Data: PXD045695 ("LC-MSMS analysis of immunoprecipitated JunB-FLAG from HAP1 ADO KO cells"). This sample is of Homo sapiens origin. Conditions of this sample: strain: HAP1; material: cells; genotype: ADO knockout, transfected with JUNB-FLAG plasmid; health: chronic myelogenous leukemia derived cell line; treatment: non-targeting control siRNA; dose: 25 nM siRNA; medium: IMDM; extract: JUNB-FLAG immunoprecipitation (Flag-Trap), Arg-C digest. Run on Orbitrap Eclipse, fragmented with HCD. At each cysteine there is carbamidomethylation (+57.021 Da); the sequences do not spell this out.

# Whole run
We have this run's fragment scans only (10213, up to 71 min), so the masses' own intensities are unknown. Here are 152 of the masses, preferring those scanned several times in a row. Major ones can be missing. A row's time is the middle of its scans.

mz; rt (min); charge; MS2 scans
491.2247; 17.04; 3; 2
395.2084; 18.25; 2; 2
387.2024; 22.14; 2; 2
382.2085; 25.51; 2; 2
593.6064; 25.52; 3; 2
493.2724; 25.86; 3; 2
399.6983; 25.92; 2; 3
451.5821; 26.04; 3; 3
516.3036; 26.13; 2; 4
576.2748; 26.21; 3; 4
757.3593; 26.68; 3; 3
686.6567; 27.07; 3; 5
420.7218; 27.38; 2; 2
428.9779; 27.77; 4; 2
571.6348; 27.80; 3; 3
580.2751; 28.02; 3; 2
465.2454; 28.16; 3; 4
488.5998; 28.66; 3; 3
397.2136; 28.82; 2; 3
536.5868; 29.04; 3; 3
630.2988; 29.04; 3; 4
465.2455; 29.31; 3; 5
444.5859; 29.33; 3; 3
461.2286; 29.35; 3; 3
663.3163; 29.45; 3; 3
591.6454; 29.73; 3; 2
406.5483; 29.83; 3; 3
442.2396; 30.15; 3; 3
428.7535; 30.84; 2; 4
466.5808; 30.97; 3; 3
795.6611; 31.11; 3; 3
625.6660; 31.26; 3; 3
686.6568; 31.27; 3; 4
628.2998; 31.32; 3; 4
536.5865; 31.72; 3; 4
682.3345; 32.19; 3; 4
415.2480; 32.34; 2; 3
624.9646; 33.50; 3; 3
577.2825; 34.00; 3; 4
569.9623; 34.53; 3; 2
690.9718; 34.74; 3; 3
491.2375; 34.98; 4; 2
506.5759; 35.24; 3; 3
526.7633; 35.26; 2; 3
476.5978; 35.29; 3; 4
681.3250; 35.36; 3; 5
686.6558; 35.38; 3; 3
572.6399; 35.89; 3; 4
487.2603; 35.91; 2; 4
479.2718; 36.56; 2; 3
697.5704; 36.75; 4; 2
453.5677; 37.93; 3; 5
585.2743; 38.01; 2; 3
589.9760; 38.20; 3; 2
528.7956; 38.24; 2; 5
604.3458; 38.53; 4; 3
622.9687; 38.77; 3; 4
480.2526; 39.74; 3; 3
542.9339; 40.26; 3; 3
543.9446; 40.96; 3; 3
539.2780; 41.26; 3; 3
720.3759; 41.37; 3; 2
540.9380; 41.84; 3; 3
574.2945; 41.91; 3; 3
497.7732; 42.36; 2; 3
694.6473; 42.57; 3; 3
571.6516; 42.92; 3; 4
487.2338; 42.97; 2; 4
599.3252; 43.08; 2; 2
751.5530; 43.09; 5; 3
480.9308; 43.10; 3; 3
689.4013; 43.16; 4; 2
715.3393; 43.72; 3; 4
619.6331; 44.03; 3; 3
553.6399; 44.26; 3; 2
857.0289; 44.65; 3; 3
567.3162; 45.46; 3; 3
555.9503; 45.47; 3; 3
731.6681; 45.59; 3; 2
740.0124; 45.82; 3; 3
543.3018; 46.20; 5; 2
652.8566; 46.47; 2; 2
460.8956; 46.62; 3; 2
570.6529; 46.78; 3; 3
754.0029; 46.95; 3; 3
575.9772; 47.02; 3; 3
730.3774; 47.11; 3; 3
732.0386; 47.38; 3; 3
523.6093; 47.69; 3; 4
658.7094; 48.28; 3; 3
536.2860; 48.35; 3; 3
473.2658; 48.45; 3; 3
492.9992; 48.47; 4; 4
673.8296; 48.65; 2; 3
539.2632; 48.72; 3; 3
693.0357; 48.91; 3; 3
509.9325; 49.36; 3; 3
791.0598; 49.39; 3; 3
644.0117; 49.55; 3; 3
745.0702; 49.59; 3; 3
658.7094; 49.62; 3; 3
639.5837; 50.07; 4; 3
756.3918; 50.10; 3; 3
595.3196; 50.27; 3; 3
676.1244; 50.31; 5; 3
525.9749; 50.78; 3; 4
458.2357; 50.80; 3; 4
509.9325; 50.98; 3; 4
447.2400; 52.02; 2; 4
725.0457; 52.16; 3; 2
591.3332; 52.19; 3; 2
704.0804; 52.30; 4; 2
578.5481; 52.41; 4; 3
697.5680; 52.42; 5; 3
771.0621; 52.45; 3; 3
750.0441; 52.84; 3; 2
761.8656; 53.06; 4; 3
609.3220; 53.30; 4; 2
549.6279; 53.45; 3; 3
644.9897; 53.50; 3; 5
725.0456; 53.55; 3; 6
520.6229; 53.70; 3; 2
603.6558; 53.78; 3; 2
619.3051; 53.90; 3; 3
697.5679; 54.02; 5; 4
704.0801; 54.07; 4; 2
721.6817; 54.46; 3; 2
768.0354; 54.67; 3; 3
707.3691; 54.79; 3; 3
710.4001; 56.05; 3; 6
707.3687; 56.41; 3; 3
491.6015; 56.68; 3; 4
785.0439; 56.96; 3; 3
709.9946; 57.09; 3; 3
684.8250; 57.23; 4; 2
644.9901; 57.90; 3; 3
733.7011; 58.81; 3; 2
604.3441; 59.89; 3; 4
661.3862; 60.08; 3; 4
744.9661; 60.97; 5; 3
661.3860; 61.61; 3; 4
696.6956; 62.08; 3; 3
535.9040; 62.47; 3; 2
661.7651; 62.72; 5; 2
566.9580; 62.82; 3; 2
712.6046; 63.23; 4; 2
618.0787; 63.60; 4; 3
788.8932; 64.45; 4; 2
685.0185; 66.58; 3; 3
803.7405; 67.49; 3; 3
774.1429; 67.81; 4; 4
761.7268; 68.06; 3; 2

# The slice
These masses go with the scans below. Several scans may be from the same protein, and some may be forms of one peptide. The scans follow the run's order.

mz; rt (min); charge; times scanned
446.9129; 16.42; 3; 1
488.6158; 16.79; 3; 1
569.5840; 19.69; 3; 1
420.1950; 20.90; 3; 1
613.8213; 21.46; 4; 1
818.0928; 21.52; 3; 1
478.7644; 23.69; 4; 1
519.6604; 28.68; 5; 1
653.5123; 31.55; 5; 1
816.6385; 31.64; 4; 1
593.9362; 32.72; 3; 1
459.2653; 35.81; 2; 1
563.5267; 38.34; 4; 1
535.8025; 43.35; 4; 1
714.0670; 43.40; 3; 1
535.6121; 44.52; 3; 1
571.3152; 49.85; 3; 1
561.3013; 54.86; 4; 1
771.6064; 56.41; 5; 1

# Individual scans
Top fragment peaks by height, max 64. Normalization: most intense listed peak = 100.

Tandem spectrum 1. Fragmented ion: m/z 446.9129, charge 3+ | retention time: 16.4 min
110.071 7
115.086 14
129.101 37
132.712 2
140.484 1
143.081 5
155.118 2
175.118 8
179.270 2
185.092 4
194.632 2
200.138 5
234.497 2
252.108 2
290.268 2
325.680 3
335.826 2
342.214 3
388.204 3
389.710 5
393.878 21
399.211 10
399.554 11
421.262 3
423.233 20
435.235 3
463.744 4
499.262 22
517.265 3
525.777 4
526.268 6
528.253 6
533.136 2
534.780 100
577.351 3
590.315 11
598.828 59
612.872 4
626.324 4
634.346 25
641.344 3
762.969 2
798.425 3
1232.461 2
Peak annotations: 175.118 (y1 +R); 399.211 (y3 +HS); 528.253 (y4 +E); 463.744 (y7^2+ +REL); 499.262 (y8^2+ +A); 534.780 (y9^2+ +A); 598.828 (y10^2+ +K); 399.554 (y10^3+); 634.346 (y11^2+ +A); 423.233 (y11^3+); 143.081 (b2 +AA); 342.214 (b4 +KA); 525.777 (y9-H2O^2+); 526.268 (y9-NH3^2+); 590.315 (y10-NH3^2+); 115.086 (a2); 200.138 (AK internal); 110.071 (immonium H)
Leading candidate: AAKAARELEHSR 99%
Source protein: ATPase family AAA domain-containing protein 3A (ATAD3A, Q9NVI7) (or a close relative)

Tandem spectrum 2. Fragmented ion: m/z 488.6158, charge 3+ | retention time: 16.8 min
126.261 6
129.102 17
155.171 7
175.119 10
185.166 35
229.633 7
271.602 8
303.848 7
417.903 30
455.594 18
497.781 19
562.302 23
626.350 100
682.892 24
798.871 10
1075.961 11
Peak annotations: 175.119 (y1 +R); 497.781 (y8^2+); 562.302 (y9^2+ +E); 626.350 (y10^2+ +K); 417.903 (y10^3+); 682.892 (y11^2+ +I); 185.166 (a2)
Leading candidate: VIKEKRDAYVSR 90%
Source protein: Glutathione reductase, mitochondrial (GSR, P00390)

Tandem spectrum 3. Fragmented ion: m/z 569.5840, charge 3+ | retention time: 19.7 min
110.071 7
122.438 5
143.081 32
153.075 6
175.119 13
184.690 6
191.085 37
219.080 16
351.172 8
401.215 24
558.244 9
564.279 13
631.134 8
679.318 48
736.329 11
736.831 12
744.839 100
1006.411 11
Peak annotations: 175.119 (y1 +R); 401.215 (y3 +PE); 564.279 (y4 +Y); 351.172 (y5^2+ +H); 679.318 (y11^2+); 744.839 (y12^2+ +M); 219.080 (b2 +SM); 1006.411 (b9); 736.329 (y12-NH3^2+); 191.085 (a2); 110.071 (immonium H); 736.831 (y12-NH3^2+ iso1)
Leading candidate: SMMGEREGQHYPER 90%
Source protein: Scaffold attachment factor B1 (SAFB, Q15424)

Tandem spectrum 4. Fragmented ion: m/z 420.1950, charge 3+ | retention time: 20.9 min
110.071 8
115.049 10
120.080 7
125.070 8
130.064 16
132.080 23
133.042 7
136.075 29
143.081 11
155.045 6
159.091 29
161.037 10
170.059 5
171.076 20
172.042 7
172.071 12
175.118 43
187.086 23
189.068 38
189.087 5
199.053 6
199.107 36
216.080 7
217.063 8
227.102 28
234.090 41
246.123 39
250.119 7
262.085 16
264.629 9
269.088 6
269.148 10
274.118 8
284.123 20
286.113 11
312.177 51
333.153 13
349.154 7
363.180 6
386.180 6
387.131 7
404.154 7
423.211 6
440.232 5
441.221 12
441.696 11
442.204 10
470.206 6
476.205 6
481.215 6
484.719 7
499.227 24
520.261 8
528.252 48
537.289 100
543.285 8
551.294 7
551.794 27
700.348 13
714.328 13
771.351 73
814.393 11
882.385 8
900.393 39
Peak annotations: 175.118 (y1 +R); 312.177 (y2 +H); 440.232 (y3 +Q); 537.289 (y4 +P); 269.148 (y4^2+); 700.348 (y5 +Y); 814.393 (y6 +N); 274.118 (b2 +SW); 423.211 (y3-NH3); 520.261 (y4-NH3); 484.719 (y8-NH3^2+); 246.123 (a2); 286.113 (GNN internal); 110.071 (immonium H); 136.075 (immonium Y); 159.091 (immonium W)
Leading candidate: SWGNNYPQHR 99%
Source protein: RNA guanine-N7 methyltransferase activating subunit (RAMAC, Q9BTL3) (or a close relative)
Probable co-eluting peptide: CTPEGWSEHR [z=3] - 262.085 (b2); 441.221 (y3); 528.252 (y4); 714.328 (y5); 771.351 (y6); 900.393 (y7)

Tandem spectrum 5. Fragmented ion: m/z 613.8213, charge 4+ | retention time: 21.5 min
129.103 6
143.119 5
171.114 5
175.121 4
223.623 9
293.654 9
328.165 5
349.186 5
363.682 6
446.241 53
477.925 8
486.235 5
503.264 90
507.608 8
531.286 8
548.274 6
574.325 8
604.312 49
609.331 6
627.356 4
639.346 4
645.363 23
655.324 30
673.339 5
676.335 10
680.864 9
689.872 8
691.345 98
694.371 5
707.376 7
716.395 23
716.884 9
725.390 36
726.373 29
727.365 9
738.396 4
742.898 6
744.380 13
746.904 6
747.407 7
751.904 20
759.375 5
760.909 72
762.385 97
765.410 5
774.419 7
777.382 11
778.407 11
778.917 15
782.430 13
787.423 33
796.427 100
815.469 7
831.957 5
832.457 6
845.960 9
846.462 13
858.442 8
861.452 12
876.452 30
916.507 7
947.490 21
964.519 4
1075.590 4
Peak annotations: 175.121 (y1 +R); 349.186 (y3 +SS); 446.241 (y4 +P); 223.623 (y4^2+); 503.264 (y5 +G); 604.312 (y6 +T); 691.345 (y7 +S); 762.385 (y8 +A); 861.452 (y9 +V); 548.274 (b6); 676.335 (b7 +Q); 777.382 (b8 +T); 876.452 (b9 +V); 947.490 (b10 +A); 1075.590 (b11 +K); 639.346 (b13^2+ +TT); 689.872 (b14^2+ +T); 725.390 (b15^2+ +A); 760.909 (b16^2+ +A); 507.608 (b16^3+); 796.427 (b17^2+ +A); 531.286 (b17^3+); 845.960 (b18^2+ +V); 486.235 (y5-NH3); 293.654 (y6-H2O^2+); 673.339 (y7-H2O); 759.375 (b8-H2O); 858.442 (b9-H2O); 680.864 (b14-H2O^2+); 751.904 (b16-H2O^2+); 787.423 (b17-H2O^2+); 609.331 (precursor-H2O^4+); 143.119 (VA-CO internal); 171.114 (VA internal); 846.462 (b18^2+ iso1)
Leading candidate: SGSKSTQTVAKTTTAAAVASTGPSSR 99%
Source protein: Microtubule-associated protein 4 (MAP4, P27816)

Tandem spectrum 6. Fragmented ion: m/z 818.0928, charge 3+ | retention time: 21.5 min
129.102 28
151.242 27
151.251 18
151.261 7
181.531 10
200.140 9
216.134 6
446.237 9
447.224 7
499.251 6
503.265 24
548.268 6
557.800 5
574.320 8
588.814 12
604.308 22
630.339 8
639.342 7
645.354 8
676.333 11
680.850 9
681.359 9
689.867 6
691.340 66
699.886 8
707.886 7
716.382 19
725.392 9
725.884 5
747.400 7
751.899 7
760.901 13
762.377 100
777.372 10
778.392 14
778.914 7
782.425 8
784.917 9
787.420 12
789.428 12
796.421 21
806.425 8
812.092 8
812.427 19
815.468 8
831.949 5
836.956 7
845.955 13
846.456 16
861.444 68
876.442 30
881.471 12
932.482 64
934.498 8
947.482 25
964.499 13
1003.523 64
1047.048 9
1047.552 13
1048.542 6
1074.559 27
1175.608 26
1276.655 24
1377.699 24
The same neutral mass as scan 5, in a different charge state and at about the same time. The peaks in common include that scan's b17^2+, b18^2+, y4, y5, y6, y7, y8 and y9.
Peak annotations: 446.237 (y4); 503.265 (y5 +G); 604.308 (y6 +T); 691.340 (y7 +S); 762.377 (y8 +A); 861.444 (y9 +V); 932.482 (y10 +A); 1003.523 (y11 +A); 1074.559 (y12 +A); 1175.608 (y13 +T); 1276.655 (y14 +T); 1377.699 (y15 +T); 1047.048 (y22^2+); 447.224 (b5); 548.268 (b6 +T); 676.333 (b7 +Q); 777.372 (b8 +T); 876.442 (b9 +V); 947.482 (b10 +A); 588.814 (b12^2+ +KT); 639.342 (b13^2+ +T); 689.867 (b14^2+ +T); 725.392 (b15^2+ +A); 760.901 (b16^2+ +A); 796.421 (b17^2+ +A); 845.955 (b18^2+ +V); 881.471 (b19^2+ +A); 630.339 (b13-H2O^2+); 680.850 (b14-H2O^2+); 681.359 (b14-NH3^2+); 716.382 (b15-H2O^2+); 751.899 (b16-H2O^2+); 787.420 (b17-H2O^2+); 836.956 (b18-H2O^2+); 812.092 (precursor-H2O^3+); 812.427 (precursor-NH3^3+); 200.140 (AK internal); 216.134 (SK internal); 846.456 (b18^2+ iso1); 1047.552 (y22^2+ iso1)
Leading candidate: SGSKSTQTVAKTTTAAAVASTGPSSR 99%
Source protein: Microtubule-associated protein 4 (MAP4, P27816)

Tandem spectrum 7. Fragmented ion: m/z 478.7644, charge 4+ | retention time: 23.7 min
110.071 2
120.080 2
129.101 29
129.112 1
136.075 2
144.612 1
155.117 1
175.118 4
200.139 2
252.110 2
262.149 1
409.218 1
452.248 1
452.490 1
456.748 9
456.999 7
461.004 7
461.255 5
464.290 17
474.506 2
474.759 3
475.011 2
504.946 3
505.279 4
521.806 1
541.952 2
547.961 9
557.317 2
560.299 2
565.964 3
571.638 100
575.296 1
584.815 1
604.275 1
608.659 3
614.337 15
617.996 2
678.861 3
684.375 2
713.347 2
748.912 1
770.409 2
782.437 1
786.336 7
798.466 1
Peak annotations: 175.118 (y1 +R); 464.290 (y7^2+); 521.806 (y8^2+ +D); 557.317 (y9^2+ +A); 614.337 (y10^2+ +N); 678.861 (y11^2+ +E); 504.946 (y12^3+ +R); 547.961 (y13^3+ +E); 571.638 (y14^3+ +A); 461.004 (y15^4+ +K); 200.139 (b2 +AK); 684.375 (b12^2+); 474.506 (precursor-NH3^4+); 129.112 (immonium R); 461.255 (y15^4+ iso1); 474.759 (precursor-NH3^4+ iso1); 475.011 (precursor-NH3^4+ iso2); 505.279 (y12^3+ iso1)
Leading candidate: AKAERENADIIREQIR 99%
Source protein: ATPase family AAA domain-containing protein 3A (ATAD3A, Q9NVI7) (or a close relative)

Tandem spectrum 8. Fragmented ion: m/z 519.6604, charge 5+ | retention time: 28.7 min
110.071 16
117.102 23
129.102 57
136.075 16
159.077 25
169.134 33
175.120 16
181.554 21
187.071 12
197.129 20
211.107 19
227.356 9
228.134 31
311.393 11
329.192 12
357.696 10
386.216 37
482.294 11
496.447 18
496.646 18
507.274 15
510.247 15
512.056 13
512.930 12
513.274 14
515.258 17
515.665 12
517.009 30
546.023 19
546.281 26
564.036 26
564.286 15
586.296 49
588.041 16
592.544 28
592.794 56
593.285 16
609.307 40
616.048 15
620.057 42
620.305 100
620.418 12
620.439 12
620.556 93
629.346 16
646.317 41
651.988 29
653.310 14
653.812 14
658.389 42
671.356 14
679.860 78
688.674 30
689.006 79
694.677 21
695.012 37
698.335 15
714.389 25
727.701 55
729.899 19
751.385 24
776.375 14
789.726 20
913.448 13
Peak annotations: 175.120 (y1 +R); 329.192 (y3 +PG); 386.216 (y4 +G); 515.258 (y5 +E); 586.296 (y6 +A); 714.389 (y7 +K); 357.696 (y7^2+); 507.274 (y9^2+ +WL); 913.448 (y15^2+); 609.307 (y15^3+); 651.988 (y16^3+ +Q); 694.677 (y17^3+ +Q); 727.701 (y18^3+ +V); 751.385 (y19^3+ +A); 789.726 (y20^3+ +D); 228.134 (b2 +VQ); 513.274 (b5 +DAV); 211.107 (b2-NH3); 110.071 (immonium H); 695.012 (y17^3+ iso1)
Leading candidate: VQDAVQQHQQKMCWLKAEGPGR 99%
Source protein: ATPase family AAA domain-containing protein 3A (ATAD3A, Q9NVI7)

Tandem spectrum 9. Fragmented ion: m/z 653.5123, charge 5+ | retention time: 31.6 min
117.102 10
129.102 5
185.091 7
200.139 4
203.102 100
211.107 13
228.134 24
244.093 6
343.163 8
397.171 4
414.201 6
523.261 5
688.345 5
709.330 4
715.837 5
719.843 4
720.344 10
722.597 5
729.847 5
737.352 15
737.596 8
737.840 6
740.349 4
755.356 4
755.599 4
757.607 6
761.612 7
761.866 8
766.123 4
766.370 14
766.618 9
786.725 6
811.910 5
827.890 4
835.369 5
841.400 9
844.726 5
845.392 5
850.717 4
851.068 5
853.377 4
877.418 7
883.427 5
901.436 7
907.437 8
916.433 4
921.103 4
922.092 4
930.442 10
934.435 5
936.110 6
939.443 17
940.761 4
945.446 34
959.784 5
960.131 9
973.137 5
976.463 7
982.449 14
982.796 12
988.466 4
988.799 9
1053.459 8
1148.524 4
Peak annotations: 203.102 (y2 +PS); 228.134 (b2 +VQ); 343.163 (b3 +D); 414.201 (b4 +A); 959.784 (b25^3+); 185.091 (y2-H2O); 740.349 (y15-NH3^2+); 211.107 (b2-NH3); 397.171 (b4-NH3); 200.139 (a2)
Leading candidate: VQDAVQQHQQKMCWLKAEGPGRGDEPSPS 60%
Source protein: ATPase family AAA domain-containing protein 3A (ATAD3A, Q9NVI7), if the peptide is right

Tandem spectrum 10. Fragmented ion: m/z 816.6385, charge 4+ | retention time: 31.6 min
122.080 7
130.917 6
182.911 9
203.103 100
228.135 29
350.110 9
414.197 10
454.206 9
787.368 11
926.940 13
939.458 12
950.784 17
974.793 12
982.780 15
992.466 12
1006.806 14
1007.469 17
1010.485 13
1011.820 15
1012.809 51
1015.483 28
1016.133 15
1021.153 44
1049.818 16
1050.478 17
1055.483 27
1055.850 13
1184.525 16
Against scan 8, the neutral mass is about 669.26 Da heavier. Shared peaks include scan 8's b2. Moved by the same mass, divided by the ion's charge: scan 8's y4 to 1055.483 (y11 here), y5 to 1184.525 (y12 here), y18^3+ to 950.784 (y25^3+ here), y20^3+ to 1012.809 (y27^3+ here).
Peak annotations: 203.103 (y2 +PS); 1055.483 (y11); 1184.525 (y12 +E); 950.784 (y25^3+); 1012.809 (y27^3+ +DA); 228.135 (b2 +VQ); 414.197 (b4 +DA); 1021.153 (b27^3+)
Leading candidate: VQDAVQQHQQKMCWLKAEGPGRGDEPSPS 60%
Source protein: ATPase family AAA domain-containing protein 3A (ATAD3A, Q9NVI7), if the peptide is right

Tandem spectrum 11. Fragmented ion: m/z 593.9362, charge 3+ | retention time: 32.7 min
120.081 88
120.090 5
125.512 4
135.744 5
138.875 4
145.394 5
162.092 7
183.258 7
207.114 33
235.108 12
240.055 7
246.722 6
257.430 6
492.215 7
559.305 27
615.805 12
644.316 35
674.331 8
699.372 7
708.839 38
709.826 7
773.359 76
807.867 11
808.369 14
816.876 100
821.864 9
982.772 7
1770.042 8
Peak annotations: 559.305 (y4); 674.331 (y5 +D); 615.805 (y10^2+); 644.316 (y11^2+ +G); 708.839 (y12^2+ +E); 773.359 (y13^2+ +E); 816.876 (y14^2+ +S); 235.108 (b2 +FS); 807.867 (y14-H2O^2+); 808.369 (y14-NH3^2+); 207.114 (a2); 120.081 (immonium F)
Leading candidate: FSEEGPRSTDDTWPR 99%
Source protein: Rab11 family-interacting protein 5 (RAB11FIP5, Q9BXF6)

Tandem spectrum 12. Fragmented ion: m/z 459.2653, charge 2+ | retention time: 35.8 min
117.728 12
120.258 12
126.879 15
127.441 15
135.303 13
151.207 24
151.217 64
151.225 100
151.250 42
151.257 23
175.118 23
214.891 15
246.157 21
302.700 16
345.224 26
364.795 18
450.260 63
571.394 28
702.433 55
Peak annotations: 175.118 (y1 +R); 246.157 (y2 +A); 345.224 (y3 +V); 571.394 (y5 +IL); 702.433 (y6 +M); 450.260 (precursor-H2O^2+)
Leading candidate: QSMILVAR 99%
Source protein: Eukaryotic elongation factor 2 kinase (EEF2K, O00418)

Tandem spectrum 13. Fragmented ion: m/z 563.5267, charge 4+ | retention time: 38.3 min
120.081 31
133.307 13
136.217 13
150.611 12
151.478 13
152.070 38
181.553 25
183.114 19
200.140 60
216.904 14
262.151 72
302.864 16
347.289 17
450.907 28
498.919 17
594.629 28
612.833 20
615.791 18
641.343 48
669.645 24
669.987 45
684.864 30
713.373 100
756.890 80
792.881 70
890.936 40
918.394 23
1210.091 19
Peak annotations: 262.151 (y2 +SR); 918.394 (y7); 615.791 (y10^2+ +SPK); 792.881 (y13^2+ +PKE); 890.936 (y15^2+ +PV); 200.140 (a2); 120.081 (immonium F)
Leading candidate: NLQDPVPKESPKSCFFDSR 90%
Source protein: Centromere-associated protein E (CENPE, Q02224)

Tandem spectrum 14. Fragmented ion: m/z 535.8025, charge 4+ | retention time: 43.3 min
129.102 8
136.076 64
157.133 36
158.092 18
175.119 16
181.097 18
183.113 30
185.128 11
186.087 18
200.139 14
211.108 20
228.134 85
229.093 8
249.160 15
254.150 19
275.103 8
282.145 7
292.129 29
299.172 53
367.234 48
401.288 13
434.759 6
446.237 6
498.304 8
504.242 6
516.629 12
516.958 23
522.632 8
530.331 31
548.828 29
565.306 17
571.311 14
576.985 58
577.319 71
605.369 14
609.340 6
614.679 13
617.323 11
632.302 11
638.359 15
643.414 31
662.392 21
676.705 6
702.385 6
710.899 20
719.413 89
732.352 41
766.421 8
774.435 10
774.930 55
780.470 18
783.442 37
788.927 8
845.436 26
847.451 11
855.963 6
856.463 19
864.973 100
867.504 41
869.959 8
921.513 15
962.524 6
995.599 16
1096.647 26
Peak annotations: 175.119 (y1 +R); 401.288 (y3 +II); 530.331 (y4 +E); 643.414 (y5 +I); 780.470 (y6 +H); 867.504 (y7 +S); 995.599 (y8 +K); 498.304 (y8^2+); 1096.647 (y9 +T); 548.828 (y9^2+); 605.369 (y10^2+ +L); 662.392 (y11^2+ +N); 719.413 (y12^2+ +N); 783.442 (y13^2+ +Q); 522.632 (y13^3+); 864.973 (y14^2+ +Y); 576.985 (y14^3+); 921.513 (y15^2+ +I); 614.679 (y15^3+); 638.359 (y16^3+ +A); 228.134 (b2 +LN); 299.172 (b3 +A); 158.092 (y1-NH3); 710.899 (y12-NH3^2+); 774.435 (y13-H2O^2+); 774.930 (y13-NH3^2+); 855.963 (y14-H2O^2+); 856.463 (y14-NH3^2+); 211.108 (b2-NH3); 282.145 (b3-NH3); 200.139 (a2); 157.133 (AI-CO internal); 185.128 (AI internal); 186.087 (NA internal); 229.093 (NN internal); 292.129 (YQ internal); 136.076 (immonium Y); 577.319 (y14^3+ iso1)
Leading candidate: LNAIYQNNLTKSHIEIIR 99%
Source protein: Glutathione reductase, mitochondrial (GSR, P00390)
Probable co-eluting peptide: GGIIDLEAER [z=2] - 504.242 (y4); 617.323 (y5); 732.352 (y6); 845.436 (y7)

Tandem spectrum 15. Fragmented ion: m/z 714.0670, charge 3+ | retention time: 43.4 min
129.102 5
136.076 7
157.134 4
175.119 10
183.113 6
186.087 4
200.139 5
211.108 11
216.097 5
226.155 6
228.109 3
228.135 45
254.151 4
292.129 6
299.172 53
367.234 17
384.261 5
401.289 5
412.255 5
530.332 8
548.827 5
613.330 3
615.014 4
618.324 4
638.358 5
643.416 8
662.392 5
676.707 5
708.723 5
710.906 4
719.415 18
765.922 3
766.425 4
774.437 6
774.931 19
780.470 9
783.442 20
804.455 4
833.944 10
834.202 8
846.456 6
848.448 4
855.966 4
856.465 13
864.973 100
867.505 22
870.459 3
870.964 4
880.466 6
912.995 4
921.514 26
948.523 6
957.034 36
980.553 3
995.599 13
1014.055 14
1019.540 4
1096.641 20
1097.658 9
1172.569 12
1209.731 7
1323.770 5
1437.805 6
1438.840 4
Same neutral mass as scan 14, in a different charge state and at about the same time. The peaks in common include scan 14's y9, y9^2+, y11^2+, y12^2+, y13^2+, y14^2+, y15^2+ and y16^3+.
Peak annotations: 175.119 (y1 +R); 401.289 (y3 +II); 530.332 (y4 +E); 643.416 (y5 +I); 780.470 (y6 +H); 867.505 (y7 +S); 995.599 (y8 +K); 1096.641 (y9 +T); 548.827 (y9^2+); 1209.731 (y10 +L); 1323.770 (y11 +N); 662.392 (y11^2+); 1437.805 (y12 +N); 719.415 (y12^2+); 783.442 (y13^2+ +Q); 864.973 (y14^2+ +Y); 921.514 (y15^2+ +I); 957.034 (y16^2+ +A); 638.358 (y16^3+); 1014.055 (y17^2+ +N); 228.135 (b2 +LN); 299.172 (b3 +A); 412.255 (b4 +I); 870.459 (b15^2+); 384.261 (y3-NH3); 710.906 (y12-NH3^2+); 774.437 (y13-H2O^2+); 774.931 (y13-NH3^2+); 855.966 (y14-H2O^2+); 856.465 (y14-NH3^2+); 912.995 (y15-NH3^2+); 948.523 (y16-NH3^2+); 211.108 (b2-NH3); 200.139 (a2); 186.087 (NA internal); 292.129 (YQ internal); 136.076 (immonium Y); 870.964 (b15^2+ iso1)
Leading candidate: LNAIYQNNLTKSHIEIIR 99%
Source protein: Glutathione reductase, mitochondrial (GSR, P00390)

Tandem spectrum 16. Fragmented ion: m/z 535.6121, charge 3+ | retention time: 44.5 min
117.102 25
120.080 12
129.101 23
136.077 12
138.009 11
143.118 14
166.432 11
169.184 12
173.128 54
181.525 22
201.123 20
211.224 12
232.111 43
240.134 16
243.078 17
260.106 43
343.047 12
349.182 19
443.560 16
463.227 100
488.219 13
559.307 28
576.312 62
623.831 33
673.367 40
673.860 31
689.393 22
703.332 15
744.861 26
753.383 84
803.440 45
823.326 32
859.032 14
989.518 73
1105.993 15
Peak annotations: 349.182 (y3 +SSR); 463.227 (y4 +N); 576.312 (y5 +L); 689.393 (y6 +L); 803.440 (y7 +N); 989.518 (y8 +W); 559.307 (y9^2+ +K); 623.831 (y10^2+ +E); 673.367 (y11^2+ +V); 753.383 (y12^2+ +C); 260.106 (b2 +VC); 488.219 (b4 +VE); 744.861 (y12-NH3^2+); 232.111 (a2)
Leading candidate: VCVEKWNLLNSSR 99%
Source protein: Eukaryotic elongation factor 2 kinase (EEF2K, O00418)

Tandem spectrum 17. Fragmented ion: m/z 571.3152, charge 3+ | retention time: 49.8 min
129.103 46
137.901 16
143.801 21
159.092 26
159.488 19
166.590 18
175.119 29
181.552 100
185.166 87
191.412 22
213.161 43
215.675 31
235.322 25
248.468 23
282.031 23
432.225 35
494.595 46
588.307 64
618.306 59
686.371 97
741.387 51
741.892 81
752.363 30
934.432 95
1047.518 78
Peak annotations: 175.119 (y1 +R); 432.225 (y4 +AAD); 618.306 (y5 +W); 934.432 (y8 +GCV); 1047.518 (y9 +I); 588.307 (y10^2+ +K); 686.371 (y12^2+ +PV); 213.161 (b2 +VL); 741.387 (y13-H2O^2+); 741.892 (y13-NH3^2+); 185.166 (a2); 159.092 (immonium W)
Leading candidate: VLQPVKIGCVWAADR 99%
Source protein: Chromatin assembly factor 1 subunit A (CHAF1A, Q13111)

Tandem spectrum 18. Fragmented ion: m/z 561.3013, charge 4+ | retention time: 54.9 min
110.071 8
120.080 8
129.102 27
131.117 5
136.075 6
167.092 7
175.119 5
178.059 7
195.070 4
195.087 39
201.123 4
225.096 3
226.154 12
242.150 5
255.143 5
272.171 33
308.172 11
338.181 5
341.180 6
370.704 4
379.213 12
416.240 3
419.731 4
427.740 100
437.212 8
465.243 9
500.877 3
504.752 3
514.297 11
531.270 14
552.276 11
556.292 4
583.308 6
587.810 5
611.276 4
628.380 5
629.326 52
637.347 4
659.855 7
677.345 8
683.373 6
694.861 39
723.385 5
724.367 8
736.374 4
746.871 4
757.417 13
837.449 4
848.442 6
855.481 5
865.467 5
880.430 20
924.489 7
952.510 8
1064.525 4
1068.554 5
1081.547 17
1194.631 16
Peak annotations: 175.119 (y1 +R); 272.171 (y2 +P); 514.297 (y4 +LE); 629.326 (y5 +D); 757.417 (y6 +K); 379.213 (y6^2+); 427.740 (y7^2+ +P); 1068.554 (y9 +VD); 659.855 (y11^2+ +HL); 683.373 (y18^3+); 195.087 (b2 +GH); 308.172 (b3 +L); 437.212 (b4 +E); 611.276 (b6 +SS); 724.367 (b7 +L); 837.449 (b8 +L); 531.270 (b10^2+ +SH); 587.810 (b11^2+ +L); 637.347 (b12^2+ +V); 694.861 (b13^2+ +D); 255.143 (y2-NH3); 370.704 (y6-NH3^2+); 167.092 (a2); 201.123 (SL internal); 225.096 (SH internal); 226.154 (PK internal); 338.181 (LSH internal); 341.180 (DPK internal); 465.243 (HLVD internal); 583.308 (PKDLE internal); 110.071 (immonium H)
Leading candidate: GHLESSLLSHLVDPKDLEPR 99%
Source protein: Galactosylgalactosylxylosylprotein 3-beta-glucuronosyltransferase 3 (B3GAT3, O94766)

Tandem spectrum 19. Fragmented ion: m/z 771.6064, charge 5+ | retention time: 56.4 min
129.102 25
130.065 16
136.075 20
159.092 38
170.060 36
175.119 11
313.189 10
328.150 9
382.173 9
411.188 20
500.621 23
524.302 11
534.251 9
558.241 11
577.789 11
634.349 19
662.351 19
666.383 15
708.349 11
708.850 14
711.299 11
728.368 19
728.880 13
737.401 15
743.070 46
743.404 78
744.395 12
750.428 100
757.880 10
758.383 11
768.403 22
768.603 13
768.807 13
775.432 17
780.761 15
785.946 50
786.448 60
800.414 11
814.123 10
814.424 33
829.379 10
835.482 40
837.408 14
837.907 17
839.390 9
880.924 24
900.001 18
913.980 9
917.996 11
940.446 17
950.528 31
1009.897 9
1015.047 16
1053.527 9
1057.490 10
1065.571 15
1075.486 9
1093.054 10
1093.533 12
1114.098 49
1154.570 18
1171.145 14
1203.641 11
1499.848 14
Peak annotations: 175.119 (y1 +R); 534.251 (y4 +ETE); 662.351 (y5 +K); 775.432 (y6 +L); 666.383 (y11^2+); 1499.848 (y13 +PA); 750.428 (y13^2+); 500.621 (y13^3+); 785.946 (y14^2+ +A); 524.302 (y14^3+); 835.482 (y15^2+ +V); 900.001 (y16^2+ +E); 950.528 (y17^2+ +T); 1015.047 (y18^2+ +E); 1065.571 (y19^2+ +T); 1114.098 (y20^2+ +P); 743.070 (y20^3+); 780.761 (y21^3+ +L); 829.379 (b7); 708.349 (b13^2+); 757.880 (b14^2+ +V); 814.424 (b15^2+ +L); 313.189 (NVV internal); 328.150 (PTE internal); 558.241 (PTETE internal); 159.092 (immonium W); 708.850 (b13^2+ iso1); 743.404 (y20^3+ iso1); 758.383 (b14^2+ iso1); 786.448 (y14^2+ iso1)
Leading candidate: WPTETDVSSAKNVVLPTETEVAPAKDVTLLKETER 99%
Source protein: Microtubule-associated protein 4 (MAP4, P27816)

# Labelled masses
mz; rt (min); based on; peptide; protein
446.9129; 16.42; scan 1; AAKAARELEHSR; ATAD3A (or a close relative)
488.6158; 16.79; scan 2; VIKEKRDAYVSR; GSR
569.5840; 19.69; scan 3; SMMGEREGQHYPER; SAFB
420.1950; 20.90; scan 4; SWGNNYPQHR; RAMAC (or a close relative)
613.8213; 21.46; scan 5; SGSKSTQTVAKTTTAAAVASTGPSSR; MAP4
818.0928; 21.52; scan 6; SGSKSTQTVAKTTTAAAVASTGPSSR; MAP4
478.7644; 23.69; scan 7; AKAERENADIIREQIR; ATAD3A (or a close relative)
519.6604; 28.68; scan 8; VQDAVQQHQQKMCWLKAEGPGR; ATAD3A
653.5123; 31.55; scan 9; VQDAVQQHQQKMCWLKAEGPGRGDEPSPS (uncertain); ATAD3A, if the peptide is right
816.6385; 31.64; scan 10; VQDAVQQHQQKMCWLKAEGPGRGDEPSPS (uncertain); ATAD3A, if the peptide is right
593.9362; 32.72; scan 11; FSEEGPRSTDDTWPR; RAB11FIP5
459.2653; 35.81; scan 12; QSMILVAR; EEF2K
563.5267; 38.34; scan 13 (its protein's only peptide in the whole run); NLQDPVPKESPKSCFFDSR; CENPE (rests on one peptide)
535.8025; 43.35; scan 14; LNAIYQNNLTKSHIEIIR; GSR
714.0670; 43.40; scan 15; LNAIYQNNLTKSHIEIIR; GSR
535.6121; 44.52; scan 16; VCVEKWNLLNSSR; EEF2K
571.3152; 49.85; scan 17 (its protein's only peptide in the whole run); VLQPVKIGCVWAADR; CHAF1A (rests on one peptide)
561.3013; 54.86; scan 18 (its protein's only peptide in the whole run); GHLESSLLSHLVDPKDLEPR; B3GAT3 (rests on one peptide)
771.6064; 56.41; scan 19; WPTETDVSSAKNVVLPTETEVAPAKDVTLLKETER; MAP4

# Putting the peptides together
- Scans 1, 7 and 8: 3 peptides of ATPase family AAA domain-containing protein 3A (ATAD3A, Q9NVI7). These scans cover residues 58-69, 197-212 and 558-579 of its 586 residues. 2 of the peptides could also come from a close relative. Scans 9 and 10 may belong here too.
- Scans 2, 14 and 15: 2 peptides of Glutathione reductase, mitochondrial (GSR, P00390). These scans cover residues 142-171 of its 522 residues.
- Scans 5, 6 and 19: 2 peptides of Microtubule-associated protein 4 (MAP4, P27816). These scans cover residues 322-356 and 799-824 of its 1152 residues.
- Scans 12 and 16: 2 peptides of Eukaryotic elongation factor 2 kinase (EEF2K, O00418). These scans cover residues 481-493 and 611-618 of its 725 residues.